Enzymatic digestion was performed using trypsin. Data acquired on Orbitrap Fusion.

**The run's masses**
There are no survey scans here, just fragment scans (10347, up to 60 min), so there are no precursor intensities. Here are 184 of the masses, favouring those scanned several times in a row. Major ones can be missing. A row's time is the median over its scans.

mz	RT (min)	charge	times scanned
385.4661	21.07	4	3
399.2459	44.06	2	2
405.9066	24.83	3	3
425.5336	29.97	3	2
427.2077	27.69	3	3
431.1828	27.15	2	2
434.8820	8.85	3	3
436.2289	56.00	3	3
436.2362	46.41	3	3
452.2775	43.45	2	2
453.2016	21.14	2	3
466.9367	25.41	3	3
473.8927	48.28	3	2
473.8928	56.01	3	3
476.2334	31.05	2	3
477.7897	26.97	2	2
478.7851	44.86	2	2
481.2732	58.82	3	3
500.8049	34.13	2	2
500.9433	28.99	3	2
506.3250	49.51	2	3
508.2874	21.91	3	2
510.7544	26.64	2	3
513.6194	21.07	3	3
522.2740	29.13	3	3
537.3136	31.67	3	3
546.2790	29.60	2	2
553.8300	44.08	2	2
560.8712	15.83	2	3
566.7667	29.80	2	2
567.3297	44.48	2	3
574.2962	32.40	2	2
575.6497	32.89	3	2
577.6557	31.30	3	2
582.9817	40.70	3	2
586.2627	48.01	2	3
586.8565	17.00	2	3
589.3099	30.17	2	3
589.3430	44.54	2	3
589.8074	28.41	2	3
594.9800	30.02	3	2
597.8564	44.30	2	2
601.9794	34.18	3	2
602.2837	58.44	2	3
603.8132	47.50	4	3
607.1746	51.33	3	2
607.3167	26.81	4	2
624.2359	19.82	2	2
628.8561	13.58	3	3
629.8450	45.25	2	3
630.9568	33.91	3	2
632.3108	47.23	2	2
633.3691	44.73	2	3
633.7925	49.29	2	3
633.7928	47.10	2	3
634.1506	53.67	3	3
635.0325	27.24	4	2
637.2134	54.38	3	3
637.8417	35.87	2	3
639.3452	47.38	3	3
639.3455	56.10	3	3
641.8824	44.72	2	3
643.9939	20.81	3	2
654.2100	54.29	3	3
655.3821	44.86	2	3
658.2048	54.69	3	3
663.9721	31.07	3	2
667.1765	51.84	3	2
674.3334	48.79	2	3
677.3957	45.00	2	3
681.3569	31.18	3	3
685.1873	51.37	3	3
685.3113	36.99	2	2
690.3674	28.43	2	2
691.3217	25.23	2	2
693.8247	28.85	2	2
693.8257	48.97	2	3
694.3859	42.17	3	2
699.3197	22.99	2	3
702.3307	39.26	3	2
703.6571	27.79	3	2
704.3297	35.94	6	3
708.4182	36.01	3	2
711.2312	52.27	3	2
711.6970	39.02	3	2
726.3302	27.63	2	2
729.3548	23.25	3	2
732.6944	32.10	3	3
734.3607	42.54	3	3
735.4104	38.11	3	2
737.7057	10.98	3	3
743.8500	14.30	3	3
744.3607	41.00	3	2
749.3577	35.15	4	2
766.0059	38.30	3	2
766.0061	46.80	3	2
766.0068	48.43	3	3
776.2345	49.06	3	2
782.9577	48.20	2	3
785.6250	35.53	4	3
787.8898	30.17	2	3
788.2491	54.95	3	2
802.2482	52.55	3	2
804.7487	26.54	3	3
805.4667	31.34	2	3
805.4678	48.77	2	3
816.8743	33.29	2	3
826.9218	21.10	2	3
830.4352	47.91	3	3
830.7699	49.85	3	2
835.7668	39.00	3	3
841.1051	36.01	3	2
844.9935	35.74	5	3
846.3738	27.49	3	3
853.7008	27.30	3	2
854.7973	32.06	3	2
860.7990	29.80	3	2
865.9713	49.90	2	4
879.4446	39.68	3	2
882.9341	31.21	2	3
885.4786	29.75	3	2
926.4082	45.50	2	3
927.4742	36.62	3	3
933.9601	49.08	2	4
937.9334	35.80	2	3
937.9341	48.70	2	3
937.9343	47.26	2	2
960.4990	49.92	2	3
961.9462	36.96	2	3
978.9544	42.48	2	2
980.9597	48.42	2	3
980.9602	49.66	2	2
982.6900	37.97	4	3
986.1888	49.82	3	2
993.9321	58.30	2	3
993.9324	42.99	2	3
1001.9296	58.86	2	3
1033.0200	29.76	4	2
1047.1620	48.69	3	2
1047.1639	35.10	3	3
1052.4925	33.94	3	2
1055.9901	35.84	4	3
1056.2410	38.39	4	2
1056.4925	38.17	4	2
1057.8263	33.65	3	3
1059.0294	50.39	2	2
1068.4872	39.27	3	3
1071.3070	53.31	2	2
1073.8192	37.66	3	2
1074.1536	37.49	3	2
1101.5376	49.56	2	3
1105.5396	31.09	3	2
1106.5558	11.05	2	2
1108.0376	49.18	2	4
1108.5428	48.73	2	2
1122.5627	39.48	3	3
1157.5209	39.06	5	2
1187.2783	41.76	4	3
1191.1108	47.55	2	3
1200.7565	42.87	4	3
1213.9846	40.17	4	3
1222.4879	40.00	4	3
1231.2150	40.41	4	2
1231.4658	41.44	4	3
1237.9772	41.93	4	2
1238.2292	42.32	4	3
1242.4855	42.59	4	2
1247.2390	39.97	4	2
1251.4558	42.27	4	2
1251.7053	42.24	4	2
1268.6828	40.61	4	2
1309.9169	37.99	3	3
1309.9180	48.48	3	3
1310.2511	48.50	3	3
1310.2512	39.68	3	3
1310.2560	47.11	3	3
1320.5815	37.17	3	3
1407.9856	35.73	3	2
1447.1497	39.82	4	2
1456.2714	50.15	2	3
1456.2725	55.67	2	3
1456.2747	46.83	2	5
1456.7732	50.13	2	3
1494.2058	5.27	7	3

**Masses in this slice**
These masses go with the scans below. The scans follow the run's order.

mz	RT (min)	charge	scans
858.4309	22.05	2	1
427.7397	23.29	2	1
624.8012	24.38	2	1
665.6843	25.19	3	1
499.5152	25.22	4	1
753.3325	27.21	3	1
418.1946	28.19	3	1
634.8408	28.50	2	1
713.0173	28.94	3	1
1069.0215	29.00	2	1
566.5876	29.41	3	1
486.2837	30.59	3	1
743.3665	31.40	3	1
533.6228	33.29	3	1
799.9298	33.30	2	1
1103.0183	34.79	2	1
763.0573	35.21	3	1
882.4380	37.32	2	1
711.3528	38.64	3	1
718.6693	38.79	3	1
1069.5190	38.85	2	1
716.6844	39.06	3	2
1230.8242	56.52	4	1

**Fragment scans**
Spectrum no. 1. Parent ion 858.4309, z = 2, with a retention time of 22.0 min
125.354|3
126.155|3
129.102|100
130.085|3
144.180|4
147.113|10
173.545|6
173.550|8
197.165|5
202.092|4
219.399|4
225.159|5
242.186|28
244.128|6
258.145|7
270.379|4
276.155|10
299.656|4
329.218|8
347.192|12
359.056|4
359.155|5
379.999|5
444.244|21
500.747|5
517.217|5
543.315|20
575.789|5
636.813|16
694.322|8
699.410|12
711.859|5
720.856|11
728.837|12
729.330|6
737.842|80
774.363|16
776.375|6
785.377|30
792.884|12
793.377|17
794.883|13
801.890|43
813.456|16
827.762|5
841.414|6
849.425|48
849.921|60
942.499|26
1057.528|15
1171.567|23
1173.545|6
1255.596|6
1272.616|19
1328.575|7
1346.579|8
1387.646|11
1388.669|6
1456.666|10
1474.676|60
What it could be:
- LKSDTNDENRPVAEK (almost certain, 99%)
Peak assignments:
129.102,y1-H2O
130.085,y1-NH3
147.113,y1
225.159,b2-NH3
242.186,b2
258.145,y2-H2O
276.155,y2
329.218,b3
347.192,y3
444.244,b4
543.315,y5
636.813,y11++
694.322,y12++
699.410,y6
720.856,b13++
728.837,y13-H2O++
729.330,y13-NH3++
737.842,y13++
774.363,b7
776.375,b14-H2O++
785.377,b14++
792.884,y14-H2O++
793.377,y14-NH3++
801.890,y14++
813.456,y7
849.425,precursor-H2O++
849.921,precursor-NH3++
942.499,y8
1057.528,y9
1171.567,y10
1173.545,b10
1255.596,y11-NH3
1272.616,y11
1387.646,y12
1456.666,y13-H2O
1474.676,y13

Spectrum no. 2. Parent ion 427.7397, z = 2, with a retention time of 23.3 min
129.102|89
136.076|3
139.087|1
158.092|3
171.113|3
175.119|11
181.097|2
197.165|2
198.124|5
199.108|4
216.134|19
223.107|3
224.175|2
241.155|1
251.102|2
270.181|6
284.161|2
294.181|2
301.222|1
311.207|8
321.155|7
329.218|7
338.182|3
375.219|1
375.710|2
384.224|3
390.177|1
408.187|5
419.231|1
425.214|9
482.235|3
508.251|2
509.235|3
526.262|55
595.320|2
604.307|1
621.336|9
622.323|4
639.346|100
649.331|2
What it could be:
- SKLTSYR (almost certain, 99%)
Peak assignments:
136.076,immonium Y
158.092,y1-NH3
175.119,y1
198.124,b2-H2O
199.108,b2-NH3
216.134,b2
223.107,int(SY-CO)
251.102,int(SY)
301.222,a3
311.207,b3-H2O
321.155,y2-NH3
329.218,b3
338.182,y2
375.219,y6-H2O++
375.710,y6-NH3++
384.224,y6++
408.187,y3-NH3
419.231,precursor-NH3++
425.214,y3
508.251,y4-H2O
509.235,y4-NH3
526.262,y4
621.336,y5-H2O
622.323,y5-NH3
639.346,y5

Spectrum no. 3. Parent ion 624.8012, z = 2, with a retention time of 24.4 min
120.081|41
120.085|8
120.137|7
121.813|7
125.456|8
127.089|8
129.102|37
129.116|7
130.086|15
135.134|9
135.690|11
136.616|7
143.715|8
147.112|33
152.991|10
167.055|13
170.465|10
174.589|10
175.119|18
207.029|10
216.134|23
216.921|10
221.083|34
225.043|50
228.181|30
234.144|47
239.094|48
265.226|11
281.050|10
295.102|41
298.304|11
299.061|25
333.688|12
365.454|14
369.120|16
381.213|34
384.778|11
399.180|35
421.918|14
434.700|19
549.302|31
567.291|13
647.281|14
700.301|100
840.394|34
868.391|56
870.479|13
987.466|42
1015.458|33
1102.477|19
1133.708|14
What it could be:
- DRDQANPAFSK (almost certain, 99%)
Peak assignments:
120.081,immonium F
129.102,y1-H2O
130.086,y1-NH3
147.112,y1
216.134,y2-H2O
234.144,y2
381.213,y3
399.180,b7++
434.700,b8++
549.302,y5
567.291,y10++
700.301,b6
840.394,a8
868.391,b8
987.466,a9
1015.458,b9

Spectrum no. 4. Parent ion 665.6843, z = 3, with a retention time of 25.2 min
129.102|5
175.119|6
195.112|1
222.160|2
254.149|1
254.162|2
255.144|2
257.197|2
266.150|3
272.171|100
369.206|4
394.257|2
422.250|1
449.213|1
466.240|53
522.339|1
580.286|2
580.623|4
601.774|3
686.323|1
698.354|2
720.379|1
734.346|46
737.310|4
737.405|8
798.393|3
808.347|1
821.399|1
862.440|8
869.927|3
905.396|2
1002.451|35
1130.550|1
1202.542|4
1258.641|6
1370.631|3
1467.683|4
What it could be:
- KKPPAPAGN[Ammonia-loss]GELDPPRDPR (less likely, 35%)
Peak assignments:
129.102,b2++
175.119,y1
195.112,int(PP)
254.162,y2-H2O
255.144,y2-NH3
257.197,b2
266.150,int(PPA)
272.171,y2
369.206,y6++
466.240,int(DPPR)
522.339,b5
580.286,y17+++
580.623,y17+++ isotope
720.379,y6-NH3
737.405,y6
821.399,y16++
862.440,b17++
869.927,y17++
1258.641,b13

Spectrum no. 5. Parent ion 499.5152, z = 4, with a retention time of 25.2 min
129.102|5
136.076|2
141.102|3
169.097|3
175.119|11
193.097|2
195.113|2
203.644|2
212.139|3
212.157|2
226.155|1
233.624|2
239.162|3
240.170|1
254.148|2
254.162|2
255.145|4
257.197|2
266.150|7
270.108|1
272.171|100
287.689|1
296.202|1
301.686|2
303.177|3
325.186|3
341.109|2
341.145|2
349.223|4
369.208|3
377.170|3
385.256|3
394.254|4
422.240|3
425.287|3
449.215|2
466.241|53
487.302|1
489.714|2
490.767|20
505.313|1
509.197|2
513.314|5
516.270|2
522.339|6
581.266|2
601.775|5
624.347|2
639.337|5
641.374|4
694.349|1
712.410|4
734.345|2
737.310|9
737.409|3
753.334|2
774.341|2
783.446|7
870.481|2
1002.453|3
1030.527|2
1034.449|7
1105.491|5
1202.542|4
What it could be:
- KKPPAPAGN[Ammonia-loss]GELDPPRDPR (less likely, 25%)
Peak assignments:
129.102,b2++
175.119,y1
226.155,b4++
240.170,b2-NH3
254.162,y2-H2O
255.145,y2-NH3
257.197,b2
266.150,int(PPA)
272.171,y2
301.686,b6-NH3++
341.109,int(GN[Ammonia-loss]GE)
369.208,y6++
466.241,int(DPPR)
505.313,b5-NH3
509.197,int(PAGN[Ammonia-loss]GE)
522.339,b5
737.409,y6
1030.527,b11

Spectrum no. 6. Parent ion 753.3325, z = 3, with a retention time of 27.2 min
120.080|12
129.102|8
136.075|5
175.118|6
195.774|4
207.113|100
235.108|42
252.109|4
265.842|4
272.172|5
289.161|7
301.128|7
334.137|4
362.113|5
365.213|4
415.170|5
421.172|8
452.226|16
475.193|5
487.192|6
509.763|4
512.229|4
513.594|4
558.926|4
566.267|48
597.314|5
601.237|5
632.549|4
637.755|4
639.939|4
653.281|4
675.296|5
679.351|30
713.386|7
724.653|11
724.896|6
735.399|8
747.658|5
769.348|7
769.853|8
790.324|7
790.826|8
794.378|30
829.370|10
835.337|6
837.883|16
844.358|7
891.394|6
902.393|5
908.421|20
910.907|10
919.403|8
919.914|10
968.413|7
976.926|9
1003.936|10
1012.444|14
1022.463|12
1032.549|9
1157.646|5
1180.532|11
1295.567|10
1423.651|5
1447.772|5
What it could be:
- SFADYHNKDGTNNDINYNR (almost certain, 99%)
Peak assignments:
120.080,immonium F
136.075,immonium Y
175.118,y1
207.113,a2
235.108,b2
252.109,int(HN)
289.161,y2
301.128,int(YH)
334.137,int(FAD)
415.170,int(YHN)
421.172,b4
452.226,y3
487.192,int(ADYH)
566.267,y4
675.296,y17+++
679.351,y5
747.658,precursor-NH3+++
769.348,y13++
769.853,y13++ isotope
790.324,b14++
790.826,b14++ isotope
794.378,y6
829.370,y14-NH3++
835.337,b7
837.883,y14++
891.394,y7-NH3
908.421,y7
910.907,y15-NH3++
968.413,y16-NH3++
976.926,y16++
1003.936,y17-NH3++
1012.444,y17++
1022.463,y8
1180.532,y10
1295.567,y11
1423.651,y12

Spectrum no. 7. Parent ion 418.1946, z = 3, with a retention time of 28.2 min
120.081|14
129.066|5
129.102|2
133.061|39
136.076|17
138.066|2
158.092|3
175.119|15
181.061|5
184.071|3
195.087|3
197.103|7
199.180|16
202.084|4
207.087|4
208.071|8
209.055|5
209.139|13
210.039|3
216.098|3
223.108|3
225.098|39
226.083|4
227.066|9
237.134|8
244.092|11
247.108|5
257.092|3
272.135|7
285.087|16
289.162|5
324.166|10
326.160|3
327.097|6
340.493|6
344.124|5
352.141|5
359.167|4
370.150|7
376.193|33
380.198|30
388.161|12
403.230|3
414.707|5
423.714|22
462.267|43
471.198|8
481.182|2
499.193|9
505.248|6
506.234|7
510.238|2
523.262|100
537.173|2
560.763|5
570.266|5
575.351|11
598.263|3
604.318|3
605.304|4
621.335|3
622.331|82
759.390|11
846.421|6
What it could be:
- DQYSHVFSNR (almost certain, 99%)
Peak assignments:
120.081,immonium F
136.076,immonium Y
158.092,y1-NH3
175.119,y1
184.071,int(SN-H2O)
197.103,int(SH-CO)
202.084,int(SN)
207.087,int(SH-H2O)
209.139,int(HV-CO)
216.098,a2
225.098,int(SH)
226.083,b2-H2O
227.066,b2-NH3
237.134,int(HV)
244.092,b2
272.135,y2-NH3
289.162,y2
324.166,int(SHV)
359.167,y3-NH3
370.150,int(YSH-H2O)
376.193,y3
380.198,y6++
388.161,int(YSH)
414.707,y7-H2O++
423.714,y7++
505.248,y8++
506.234,y4-NH3
523.262,y4
560.763,y9-NH3++
604.318,y5-H2O
605.304,y5-NH3
622.331,y5
759.390,y6
846.421,y7

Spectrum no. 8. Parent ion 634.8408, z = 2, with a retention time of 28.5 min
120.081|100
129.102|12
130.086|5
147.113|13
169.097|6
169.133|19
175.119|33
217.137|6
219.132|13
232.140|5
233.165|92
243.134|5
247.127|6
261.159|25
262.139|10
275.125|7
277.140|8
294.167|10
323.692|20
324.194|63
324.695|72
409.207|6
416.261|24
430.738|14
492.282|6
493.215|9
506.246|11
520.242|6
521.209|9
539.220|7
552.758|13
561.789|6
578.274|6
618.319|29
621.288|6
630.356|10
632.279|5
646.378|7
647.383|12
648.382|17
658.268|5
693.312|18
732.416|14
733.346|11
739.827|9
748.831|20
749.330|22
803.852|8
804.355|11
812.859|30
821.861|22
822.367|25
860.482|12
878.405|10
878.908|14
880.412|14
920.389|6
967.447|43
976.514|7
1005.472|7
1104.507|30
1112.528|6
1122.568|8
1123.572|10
What it could be:
- HRPDLIQFDK (almost certain, 99%)
Peak assignments:
120.081,immonium F
129.102,y1-H2O
130.086,y1-NH3
147.113,y1
262.139,y2
277.140,b2-NH3
294.167,b2
409.207,y3
430.738,b7++
506.246,b4
520.242,y4-NH3
561.789,b9++
732.416,b6
1122.568,b9
1123.572,b9 isotope

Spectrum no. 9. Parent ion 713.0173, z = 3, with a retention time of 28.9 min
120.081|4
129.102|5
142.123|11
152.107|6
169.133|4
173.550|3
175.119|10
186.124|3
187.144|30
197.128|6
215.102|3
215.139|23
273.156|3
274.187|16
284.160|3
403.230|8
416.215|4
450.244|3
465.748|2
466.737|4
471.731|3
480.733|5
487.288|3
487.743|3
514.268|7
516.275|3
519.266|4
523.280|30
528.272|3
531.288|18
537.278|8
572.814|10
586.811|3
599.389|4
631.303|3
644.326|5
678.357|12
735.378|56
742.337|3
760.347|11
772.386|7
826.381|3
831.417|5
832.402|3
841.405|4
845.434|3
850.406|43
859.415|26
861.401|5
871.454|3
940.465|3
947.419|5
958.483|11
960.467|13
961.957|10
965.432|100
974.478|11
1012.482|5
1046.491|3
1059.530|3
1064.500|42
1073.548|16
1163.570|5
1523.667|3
What it could be:
- LTSGKKDDEVVDDGFQEVR (almost certain, 99%)
Peak assignments:
120.081,immonium F
175.119,y1
186.124,int(GK)
187.144,a2
197.128,b2-H2O
215.102,int(VD)
215.139,b2
273.156,int(SGK)
274.187,y2
284.160,b3-H2O
403.230,y3
487.288,b5
487.743,b9++
528.272,b10-H2O++
531.288,y4
537.278,b10++
586.811,b11++
644.326,b12++
678.357,y5
735.378,y6
832.402,y7-H2O
845.434,b8
850.406,y7
947.419,y8-H2O
961.957,y17++
965.432,y8
974.478,b9
1012.482,y18++
1046.491,y9-H2O
1064.500,y9
1073.548,b10
1163.570,y10

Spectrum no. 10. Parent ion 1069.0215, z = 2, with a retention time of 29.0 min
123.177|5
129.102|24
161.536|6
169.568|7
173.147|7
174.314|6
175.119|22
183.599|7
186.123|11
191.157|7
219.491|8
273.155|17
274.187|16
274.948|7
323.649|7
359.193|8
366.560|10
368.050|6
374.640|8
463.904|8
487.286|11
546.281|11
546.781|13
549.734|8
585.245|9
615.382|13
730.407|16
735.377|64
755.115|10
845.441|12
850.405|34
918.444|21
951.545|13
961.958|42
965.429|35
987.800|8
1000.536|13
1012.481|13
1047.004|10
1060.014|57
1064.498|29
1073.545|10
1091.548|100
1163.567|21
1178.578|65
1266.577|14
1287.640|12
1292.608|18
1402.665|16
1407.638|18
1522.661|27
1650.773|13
Same neutral mass as scan 9, in a different charge state and at about the same time. Shared peaks include that scan's y2, y6, y7, y8, y9, y10, y17++ and y18++.
What it could be:
- LTSGKKDDEVVDDGFQEVR (almost certain, 99%)
Peak assignments:
175.119,y1
186.123,int(GK)
273.155,int(SGK)
274.187,y2
359.193,b4
487.286,b5
615.382,b6
730.407,b7
735.377,y6
845.441,b8
850.405,y7
918.444,y16++
961.958,y17++
965.429,y8
1012.481,y18++
1060.014,precursor-H2O++
1064.498,y9
1073.545,b10
1163.567,y10
1287.640,b12
1292.608,y11
1402.665,b13
1407.638,y12
1522.661,y13

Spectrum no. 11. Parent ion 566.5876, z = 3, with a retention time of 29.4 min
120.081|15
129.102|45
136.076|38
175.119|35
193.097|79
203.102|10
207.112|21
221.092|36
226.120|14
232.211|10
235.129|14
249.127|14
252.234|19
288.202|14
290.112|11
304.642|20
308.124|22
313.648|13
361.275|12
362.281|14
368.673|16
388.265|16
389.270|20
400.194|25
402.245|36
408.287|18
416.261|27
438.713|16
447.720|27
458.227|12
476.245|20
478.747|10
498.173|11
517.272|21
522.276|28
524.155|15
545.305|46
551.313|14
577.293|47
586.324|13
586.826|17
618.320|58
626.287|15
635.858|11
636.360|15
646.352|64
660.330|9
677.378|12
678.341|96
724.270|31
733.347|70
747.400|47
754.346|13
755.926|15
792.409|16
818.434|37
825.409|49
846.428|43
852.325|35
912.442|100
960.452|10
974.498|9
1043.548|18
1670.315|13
What it could be:
- SRSS[Phospho]PEQLDTDLNR (about even, 60%)
- S[Phospho]RSSPEQLDTDLNR (less likely, 20%)
- SRS[Phospho]SPEQLDTDLNR (less likely, 15%)
Peak assignments (top candidate):
175.119,y1
249.127,b5-H3PO4++
313.648,b6-H3PO4++
400.194,b4-H3PO4
402.245,y3
458.227,int(QLDT)
478.747,y8-H2O++
498.173,b4
517.272,y4
618.320,y5
626.287,b6-H3PO4
724.270,b6
733.347,y6
754.346,b7-H3PO4
846.428,y7
852.325,b7
974.498,y8

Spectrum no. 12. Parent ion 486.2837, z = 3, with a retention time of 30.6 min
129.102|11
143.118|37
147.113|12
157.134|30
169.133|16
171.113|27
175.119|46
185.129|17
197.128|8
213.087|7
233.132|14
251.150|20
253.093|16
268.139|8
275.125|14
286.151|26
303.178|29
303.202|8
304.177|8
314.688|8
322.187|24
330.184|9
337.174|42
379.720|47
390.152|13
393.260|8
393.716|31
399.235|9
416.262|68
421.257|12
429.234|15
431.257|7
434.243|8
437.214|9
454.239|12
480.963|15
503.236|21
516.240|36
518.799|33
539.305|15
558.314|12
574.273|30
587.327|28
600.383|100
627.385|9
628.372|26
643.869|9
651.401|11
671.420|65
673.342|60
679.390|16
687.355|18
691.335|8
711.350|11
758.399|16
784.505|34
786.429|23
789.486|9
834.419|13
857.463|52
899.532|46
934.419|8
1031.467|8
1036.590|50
What it could be:
- VALHHDLALALQR (almost certain, 99%)
Peak assignments:
143.118,a2
157.134,int(AL-CO)
171.113,b2
175.119,y1
185.129,int(AL)
251.150,int(LH)
253.093,int(HD)
275.125,int(HH)
286.151,y2-NH3
303.178,y2
322.187,int(ALH)
337.174,b6++
390.152,int(HHD)
393.260,a4
393.716,b7++
399.235,y3-NH3
416.262,y3
421.257,b4
429.234,b8++
437.214,int(HDLA)
503.236,int(LHHD)
518.799,y9++
558.314,b5
587.327,y10++
600.383,y5
643.869,y11++
671.420,y6
673.342,b6
679.390,y12++
784.505,y7
786.429,b7
857.463,b8
899.532,y8
1036.590,y9

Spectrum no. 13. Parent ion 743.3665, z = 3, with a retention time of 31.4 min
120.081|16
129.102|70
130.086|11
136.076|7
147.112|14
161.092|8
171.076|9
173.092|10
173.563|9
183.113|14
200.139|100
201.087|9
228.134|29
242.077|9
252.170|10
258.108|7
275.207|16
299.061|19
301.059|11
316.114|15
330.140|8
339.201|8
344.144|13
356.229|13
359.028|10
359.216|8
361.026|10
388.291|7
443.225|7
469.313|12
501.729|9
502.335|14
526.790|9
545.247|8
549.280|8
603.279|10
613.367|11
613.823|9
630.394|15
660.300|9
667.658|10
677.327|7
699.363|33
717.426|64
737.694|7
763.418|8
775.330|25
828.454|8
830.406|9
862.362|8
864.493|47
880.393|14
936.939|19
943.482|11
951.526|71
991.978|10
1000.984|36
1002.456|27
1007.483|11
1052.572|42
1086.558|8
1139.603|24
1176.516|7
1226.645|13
What it could be:
- NIKLDDMGDSSTSFSQNLKK (almost certain, 99%)
Peak assignments:
120.081,immonium F
129.102,y1-H2O
130.086,y1-NH3
147.112,y1
200.139,a2
228.134,b2
275.207,y2
330.140,int(SQN)
339.201,b3-NH3
344.144,int(LDD)
356.229,b3
359.216,y6++
388.291,y3
443.225,int(SQNL)
469.313,b4
501.729,b9++
502.335,y4
526.790,y9++
545.247,b10++
613.367,y5-NH3
613.823,y11++
630.394,y5
667.658,y18+++
699.363,b6
717.426,y6
737.694,precursor-NH3+++
830.406,b7
864.493,y7
880.393,y16++
936.939,y17++
951.526,y8
991.978,y18-H2O++
1000.984,y18++
1002.456,b9
1052.572,y9
1139.603,y10
1176.516,b11
1226.645,y11

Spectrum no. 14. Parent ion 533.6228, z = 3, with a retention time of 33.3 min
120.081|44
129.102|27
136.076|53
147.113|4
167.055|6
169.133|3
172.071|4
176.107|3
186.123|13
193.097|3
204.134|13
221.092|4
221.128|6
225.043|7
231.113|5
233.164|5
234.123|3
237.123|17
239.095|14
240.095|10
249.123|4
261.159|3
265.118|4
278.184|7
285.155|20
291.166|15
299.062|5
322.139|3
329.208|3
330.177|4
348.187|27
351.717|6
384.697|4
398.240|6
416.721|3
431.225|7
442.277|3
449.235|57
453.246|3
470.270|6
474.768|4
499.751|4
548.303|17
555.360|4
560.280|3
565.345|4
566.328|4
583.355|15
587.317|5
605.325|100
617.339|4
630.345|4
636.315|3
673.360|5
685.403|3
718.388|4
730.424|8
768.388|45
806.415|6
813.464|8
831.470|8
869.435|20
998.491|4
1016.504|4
What it could be:
- GKNGLLFTYGVTGSGK (almost certain, 99%)
Peak assignments:
120.081,immonium F
129.102,y1-H2O
136.076,immonium Y
147.113,y1
172.071,int(NG)
186.123,b2
193.097,int(YG-CO)
204.134,y2
221.092,int(YG)
221.128,int(FT-CO)
231.113,int(FT-H2O)
233.164,int(LF-CO)
237.123,int(TY-CO)
249.123,int(FT)
261.159,int(LF)
265.118,int(TY)
285.155,int(NGL)
291.166,y3
322.139,int(TYG)
330.177,y4-H2O
348.187,y4
384.697,y8++
398.240,int(NGLL)
431.225,y5-H2O
442.277,a5
449.235,y5
453.246,b5-NH3
470.270,b5
499.751,y10-H2O++
548.303,y6
555.360,a6
565.345,b6-H2O
566.328,b6-NH3
583.355,b6
587.317,y7-H2O
605.325,y7
617.339,b12-H2O++
730.424,b7
768.388,y8
813.464,b8-H2O
831.470,b8
869.435,y9
998.491,y10-H2O
1016.504,y10

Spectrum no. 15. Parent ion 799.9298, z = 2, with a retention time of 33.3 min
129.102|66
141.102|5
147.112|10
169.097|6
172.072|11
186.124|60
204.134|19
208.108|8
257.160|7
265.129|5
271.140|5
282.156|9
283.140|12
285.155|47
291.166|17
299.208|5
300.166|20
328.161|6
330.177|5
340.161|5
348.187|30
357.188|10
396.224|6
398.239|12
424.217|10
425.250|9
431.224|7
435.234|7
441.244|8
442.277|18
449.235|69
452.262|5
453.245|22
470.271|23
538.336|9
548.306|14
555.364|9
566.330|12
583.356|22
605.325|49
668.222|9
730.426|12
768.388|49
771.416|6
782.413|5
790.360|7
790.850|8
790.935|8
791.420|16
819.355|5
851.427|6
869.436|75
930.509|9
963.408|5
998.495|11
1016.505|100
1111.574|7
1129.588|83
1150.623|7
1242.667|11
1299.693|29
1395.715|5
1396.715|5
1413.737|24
Same neutral mass as scan 14, at another charge and at about the same time. The peaks in common include scan 14's y3, y4, y5, y6, y7, y8, y9 and y10.
What it could be:
- GKNGLLFTYGVTGSGK (almost certain, 99%)
Peak assignments:
129.102,y1-H2O
147.112,y1
169.097,b2-NH3
172.072,int(NG)
186.124,b2
204.134,y2
282.156,b3-H2O
283.140,b3-NH3
285.155,int(NGL)
291.166,y3
300.166,b3
330.177,y4-H2O
340.161,b4-NH3
348.187,y4
357.188,b4
398.239,int(NGLL)
431.224,y5-H2O
442.277,a5
449.235,y5
452.262,b5-H2O
453.245,b5-NH3
470.271,b5
548.306,y6
555.364,a6
566.330,b6-NH3
583.356,b6
605.325,y7
730.426,b7
768.388,y8
771.416,y15++
791.420,precursor-NH3++
851.427,y9-H2O
869.436,y9
998.495,y10-H2O
1016.505,y10
1111.574,y11-H2O
1129.588,y11
1150.623,b11
1242.667,y12
1299.693,y13
1395.715,b14
1396.715,y14-NH3
1413.737,y14

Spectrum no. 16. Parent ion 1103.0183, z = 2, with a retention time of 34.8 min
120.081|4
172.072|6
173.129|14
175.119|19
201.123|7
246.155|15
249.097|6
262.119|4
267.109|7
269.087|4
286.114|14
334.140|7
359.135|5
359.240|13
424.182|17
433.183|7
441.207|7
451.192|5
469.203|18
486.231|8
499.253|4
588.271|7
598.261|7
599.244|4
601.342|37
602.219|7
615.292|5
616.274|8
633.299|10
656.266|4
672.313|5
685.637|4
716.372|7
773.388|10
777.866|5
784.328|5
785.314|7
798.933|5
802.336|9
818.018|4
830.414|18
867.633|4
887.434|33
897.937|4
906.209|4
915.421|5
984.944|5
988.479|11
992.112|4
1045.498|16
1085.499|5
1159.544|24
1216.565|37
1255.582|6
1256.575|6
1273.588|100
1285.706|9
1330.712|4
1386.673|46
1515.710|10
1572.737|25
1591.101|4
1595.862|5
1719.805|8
What it could be:
- SLNGNFGELGGGGGTGGGDNQLAR (almost certain, 99%)
Peak assignments:
120.081,immonium F
172.072,int(NG)
173.129,a2
175.119,y1
201.123,b2
246.155,y2
262.119,int(NF)
286.114,int(NGN)
334.140,int(FGE)
359.240,y3
433.183,int(NGNF)
469.203,b5-NH3
486.231,b5
601.342,y5
615.292,b6-H2O
616.274,b6-NH3
633.299,b6
672.313,b7-H2O
716.372,y6
773.388,y7
777.866,y18-H2O++
802.336,b8-NH3
830.414,y8
887.434,y9
915.421,b9-NH3
988.479,y10
1045.498,y11
1085.499,b12-H2O
1159.544,y13
1216.565,y14
1255.582,y15-H2O
1256.575,y15-H2O isotope
1273.588,y15
1386.673,y16
1515.710,y17
1572.737,y18
1719.805,y19

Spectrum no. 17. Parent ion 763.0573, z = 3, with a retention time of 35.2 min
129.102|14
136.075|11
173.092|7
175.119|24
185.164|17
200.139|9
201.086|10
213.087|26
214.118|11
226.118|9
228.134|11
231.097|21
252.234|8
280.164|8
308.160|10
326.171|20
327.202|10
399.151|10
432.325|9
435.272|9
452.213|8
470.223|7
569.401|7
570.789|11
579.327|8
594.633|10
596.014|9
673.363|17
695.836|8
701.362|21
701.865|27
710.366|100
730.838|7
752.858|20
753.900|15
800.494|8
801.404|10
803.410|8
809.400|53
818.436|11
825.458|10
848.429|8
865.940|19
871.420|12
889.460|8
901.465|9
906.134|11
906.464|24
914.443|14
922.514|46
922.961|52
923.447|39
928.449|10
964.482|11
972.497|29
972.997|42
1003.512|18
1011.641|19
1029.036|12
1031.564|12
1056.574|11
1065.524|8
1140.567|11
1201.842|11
What it could be:
- ETIVNIINSYHNAC[Carbamidomethyl]QNLKR (almost certain, 99%)
Peak assignments:
136.075,immonium Y
175.119,y1
200.139,y3-NH3++
213.087,b2-H2O
231.097,b2
326.171,b3-H2O
327.202,int(IVN)
570.789,y9++
695.836,y11++
752.858,y12++
801.404,y6-NH3
809.400,y13++
818.436,y6
865.940,y14++
889.460,y7
914.443,y15-NH3++
922.961,y15++
972.497,y16++
972.997,y16++ isotope
1003.512,y8
1029.036,y17++
1140.567,y9

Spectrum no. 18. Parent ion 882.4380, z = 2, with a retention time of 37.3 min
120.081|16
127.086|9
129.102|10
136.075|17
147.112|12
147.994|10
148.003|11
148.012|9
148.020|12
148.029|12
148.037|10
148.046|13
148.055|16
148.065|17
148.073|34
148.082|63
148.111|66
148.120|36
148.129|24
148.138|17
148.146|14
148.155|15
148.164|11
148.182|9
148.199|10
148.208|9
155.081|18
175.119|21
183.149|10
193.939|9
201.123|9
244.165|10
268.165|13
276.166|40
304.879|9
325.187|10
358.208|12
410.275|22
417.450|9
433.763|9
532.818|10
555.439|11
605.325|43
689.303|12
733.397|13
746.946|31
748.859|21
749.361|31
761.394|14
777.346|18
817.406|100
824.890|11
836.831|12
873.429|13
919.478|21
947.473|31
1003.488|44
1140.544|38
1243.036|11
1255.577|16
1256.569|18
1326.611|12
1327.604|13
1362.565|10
What it could be:
- GPLGLADHWPDVTETR (almost certain, 99%)
Peak assignments:
127.086,a2
155.081,b2
175.119,y1
268.165,b3
276.166,y2
325.187,b4
605.325,y5
733.397,a8
748.859,y13++
749.361,y13++ isotope
761.394,b8
817.406,y7
873.429,precursor-H2O++
919.478,a9
947.473,b9
1003.488,y8
1140.544,y9
1255.577,y10
1256.569,y10 isotope
1326.611,y11
1327.604,y11 isotope

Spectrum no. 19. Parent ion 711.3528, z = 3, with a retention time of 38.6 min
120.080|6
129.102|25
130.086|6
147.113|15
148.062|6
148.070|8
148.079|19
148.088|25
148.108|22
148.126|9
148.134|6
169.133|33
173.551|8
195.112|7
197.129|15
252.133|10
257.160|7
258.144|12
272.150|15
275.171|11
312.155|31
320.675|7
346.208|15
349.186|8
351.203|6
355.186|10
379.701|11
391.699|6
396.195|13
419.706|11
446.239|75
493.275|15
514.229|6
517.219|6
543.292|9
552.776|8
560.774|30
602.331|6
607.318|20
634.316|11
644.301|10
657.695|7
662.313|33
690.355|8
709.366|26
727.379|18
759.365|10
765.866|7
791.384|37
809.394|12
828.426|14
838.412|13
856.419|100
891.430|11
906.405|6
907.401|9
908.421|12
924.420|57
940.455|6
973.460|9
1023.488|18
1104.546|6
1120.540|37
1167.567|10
What it could be:
- GVPPPPGPPSEPVDW[Oxidation]NFAQK (more likely than not, 75%)
Peak assignments:
120.080,immonium F
129.102,a2
130.086,y1-NH3
147.113,y1
252.133,int(PPG)
257.160,y2-H2O
258.144,y2-NH3
275.171,y2
312.155,int(PVD)
346.208,y3
349.186,int(PPPG)
351.203,b4
446.239,int(PPPPG)
493.275,y4
514.229,int(PVDW[Oxidation])
543.292,int(PPPPGP)
560.774,y9++
602.331,b7
607.318,y5
765.866,y13++
809.394,y6
891.430,y16++
906.405,y7-H2O
907.401,y7-NH3
924.420,y7
1023.488,y8
1120.540,y9

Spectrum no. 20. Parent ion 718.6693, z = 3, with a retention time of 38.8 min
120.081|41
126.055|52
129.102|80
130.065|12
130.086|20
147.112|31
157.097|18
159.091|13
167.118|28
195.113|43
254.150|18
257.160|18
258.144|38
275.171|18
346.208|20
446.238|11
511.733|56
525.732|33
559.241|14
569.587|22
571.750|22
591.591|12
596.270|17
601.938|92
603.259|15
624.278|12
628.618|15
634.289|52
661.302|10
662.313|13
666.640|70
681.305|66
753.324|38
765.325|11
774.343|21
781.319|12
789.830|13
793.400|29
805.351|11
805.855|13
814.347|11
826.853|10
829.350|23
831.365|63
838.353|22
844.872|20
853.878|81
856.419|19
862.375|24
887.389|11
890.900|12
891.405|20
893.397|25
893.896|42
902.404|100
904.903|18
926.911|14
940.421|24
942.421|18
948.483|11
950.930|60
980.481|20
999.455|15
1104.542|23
What it could be:
- GVPPPPGPPSEPVDWNFAQK + a calcium ion in place of two protons (+37.947 Da) (site open) (highly likely, 90%)
Peak assignments:
120.081,immonium F
129.102,a2
130.086,y1-NH3
147.112,y1
157.097,b2
159.091,immonium W
167.118,int(PP-CO)
195.113,int(PP)
254.150,b3
257.160,y2-H2O
258.144,y2-NH3
275.171,y2
346.208,y3
446.238,int(PPPPG)
634.289,y17+++
666.640,y18+++
793.400,y6
805.351,y14++
805.855,y14++ isotope
844.872,y15-H2O++
853.878,y15++
891.405,y7-NH3
893.397,y16-H2O++
893.896,y16-NH3++
902.404,y16++
942.421,y17-NH3++
950.930,y17++
999.455,y18++
1104.542,y9

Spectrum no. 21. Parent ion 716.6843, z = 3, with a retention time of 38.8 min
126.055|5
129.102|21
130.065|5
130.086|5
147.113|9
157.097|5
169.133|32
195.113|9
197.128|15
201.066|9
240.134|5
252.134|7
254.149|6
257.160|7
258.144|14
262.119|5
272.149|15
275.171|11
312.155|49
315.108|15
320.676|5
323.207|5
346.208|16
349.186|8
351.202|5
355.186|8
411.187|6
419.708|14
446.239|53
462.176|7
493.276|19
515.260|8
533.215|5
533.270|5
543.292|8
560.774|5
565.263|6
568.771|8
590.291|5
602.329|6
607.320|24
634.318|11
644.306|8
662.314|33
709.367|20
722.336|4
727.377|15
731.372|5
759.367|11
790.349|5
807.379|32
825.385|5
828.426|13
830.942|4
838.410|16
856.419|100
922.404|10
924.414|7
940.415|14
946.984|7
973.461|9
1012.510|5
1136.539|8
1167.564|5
Compared with scan 20, this peptide measures about 5.95 Da lighter. Shared peaks include that scan's b2, b3, y1, y2 and y3.
What it could be:
- GVPPPPGPPSEPVDW[Dioxidation]NFAQK (highly likely, 90%)
Peak assignments:
129.102,a2
130.086,y1-NH3
147.113,y1
157.097,b2
252.134,int(PPG)
254.149,b3
257.160,y2-H2O
258.144,y2-NH3
275.171,y2
312.155,int(PVD)
323.207,a4
346.208,y3
349.186,int(PPPG)
351.202,b4
411.187,int(PPSE)
446.239,int(PPPPG)
493.276,y4
533.270,int(PPGPPS)
543.292,int(PPPPGP)
565.263,int(PGPPSE)
568.771,y9++
590.291,y5-NH3
602.329,b7
607.320,y5
825.385,y6
922.404,y7-H2O
940.415,y7
1012.510,b11
1136.539,y9

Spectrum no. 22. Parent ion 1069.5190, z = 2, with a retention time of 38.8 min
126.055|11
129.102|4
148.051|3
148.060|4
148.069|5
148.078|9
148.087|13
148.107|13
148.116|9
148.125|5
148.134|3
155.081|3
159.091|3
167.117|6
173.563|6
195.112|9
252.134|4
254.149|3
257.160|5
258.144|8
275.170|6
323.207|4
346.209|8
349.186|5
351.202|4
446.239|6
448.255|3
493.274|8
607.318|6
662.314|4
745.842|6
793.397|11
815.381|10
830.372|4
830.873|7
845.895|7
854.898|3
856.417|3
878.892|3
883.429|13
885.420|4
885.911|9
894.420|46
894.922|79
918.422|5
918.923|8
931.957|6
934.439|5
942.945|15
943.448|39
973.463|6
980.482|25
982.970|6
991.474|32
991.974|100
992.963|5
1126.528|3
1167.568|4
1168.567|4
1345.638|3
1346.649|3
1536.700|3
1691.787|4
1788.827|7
Compared with scan 21, the neutral mass is about 10.01 Da lighter. Shared peaks include scan 21's b3, b4, y2, y3, y4 and y5. Moved by the same mass: that scan's y9 to 1126.528.
What it could be:
- GVPPPPGPPSEPVDWNFAQK with a sodium ion in place of a proton (+21.982 Da); the site is not settled (highly likely, 90%)
Peak assignments:
129.102,a2
159.091,immonium W
252.134,int(PPG)
254.149,b3
257.160,y2-H2O
258.144,y2-NH3
275.170,y2
323.207,a4
346.209,y3
349.186,int(PPPG)
351.202,b4
446.239,int(PPPPG)
448.255,b5
493.274,y4
607.318,y5
793.397,y6
845.895,y15++
885.420,y16-H2O++
885.911,y16-NH3++
894.420,y16++
894.922,y16++ isotope
934.439,y17-NH3++
942.945,y17++
991.474,y18++
1126.528,y9
1345.638,b14
1346.649,b14 isotope
1536.700,y13

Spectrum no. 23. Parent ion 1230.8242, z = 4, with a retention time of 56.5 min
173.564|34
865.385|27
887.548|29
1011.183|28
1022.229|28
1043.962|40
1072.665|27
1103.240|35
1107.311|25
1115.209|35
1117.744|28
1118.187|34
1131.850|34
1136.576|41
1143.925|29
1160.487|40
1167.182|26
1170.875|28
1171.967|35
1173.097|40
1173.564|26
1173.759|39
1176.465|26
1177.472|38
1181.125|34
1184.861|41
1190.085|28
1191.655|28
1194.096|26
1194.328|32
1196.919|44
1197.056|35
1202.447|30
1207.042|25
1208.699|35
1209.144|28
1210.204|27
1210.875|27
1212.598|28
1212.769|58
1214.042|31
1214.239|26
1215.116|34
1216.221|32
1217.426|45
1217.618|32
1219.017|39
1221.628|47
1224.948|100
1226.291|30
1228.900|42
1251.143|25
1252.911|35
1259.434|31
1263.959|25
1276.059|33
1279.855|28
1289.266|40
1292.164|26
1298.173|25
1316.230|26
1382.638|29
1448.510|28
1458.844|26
What it could be: no reliable match

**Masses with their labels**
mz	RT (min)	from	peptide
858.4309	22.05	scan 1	LKSDTNDENRPVAEK
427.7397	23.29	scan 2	SKLTSYR
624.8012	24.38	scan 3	DRDQANPAFSK
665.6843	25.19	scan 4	KKPPAPAGN[Ammonia-loss]GELDPPRDPR (only a guess)
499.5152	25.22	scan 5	KKPPAPAGN[Ammonia-loss]GELDPPRDPR (only a guess)
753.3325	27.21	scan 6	SFADYHNKDGTNNDINYNR
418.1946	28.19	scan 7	DQYSHVFSNR
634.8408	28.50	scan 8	HRPDLIQFDK
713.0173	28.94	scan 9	LTSGKKDDEVVDDGFQEVR
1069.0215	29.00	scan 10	LTSGKKDDEVVDDGFQEVR
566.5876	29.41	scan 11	SRSS[Phospho]PEQLDTDLNR (site uncertain)
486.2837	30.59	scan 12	VALHHDLALALQR
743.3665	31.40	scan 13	NIKLDDMGDSSTSFSQNLKK
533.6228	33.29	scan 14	GKNGLLFTYGVTGSGK
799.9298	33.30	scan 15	GKNGLLFTYGVTGSGK
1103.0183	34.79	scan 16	SLNGNFGELGGGGGTGGGDNQLAR
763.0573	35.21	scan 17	ETIVNIINSYHNAC[Carbamidomethyl]QNLKR
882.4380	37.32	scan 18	GPLGLADHWPDVTETR
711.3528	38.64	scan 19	GVPPPPGPPSEPVDW[Oxidation]NFAQK (uncertain)
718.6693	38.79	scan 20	GVPPPPGPPSEPVDWNFAQK plus a calcium ion in place of two protons (+37.947 Da), site not determined
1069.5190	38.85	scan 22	GVPPPPGPPSEPVDWNFAQK and a sodium ion in place of a proton (+21.982 Da), position not fixed by the fragments
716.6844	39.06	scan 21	GVPPPPGPPSEPVDW[Dioxidation]NFAQK
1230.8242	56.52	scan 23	unassigned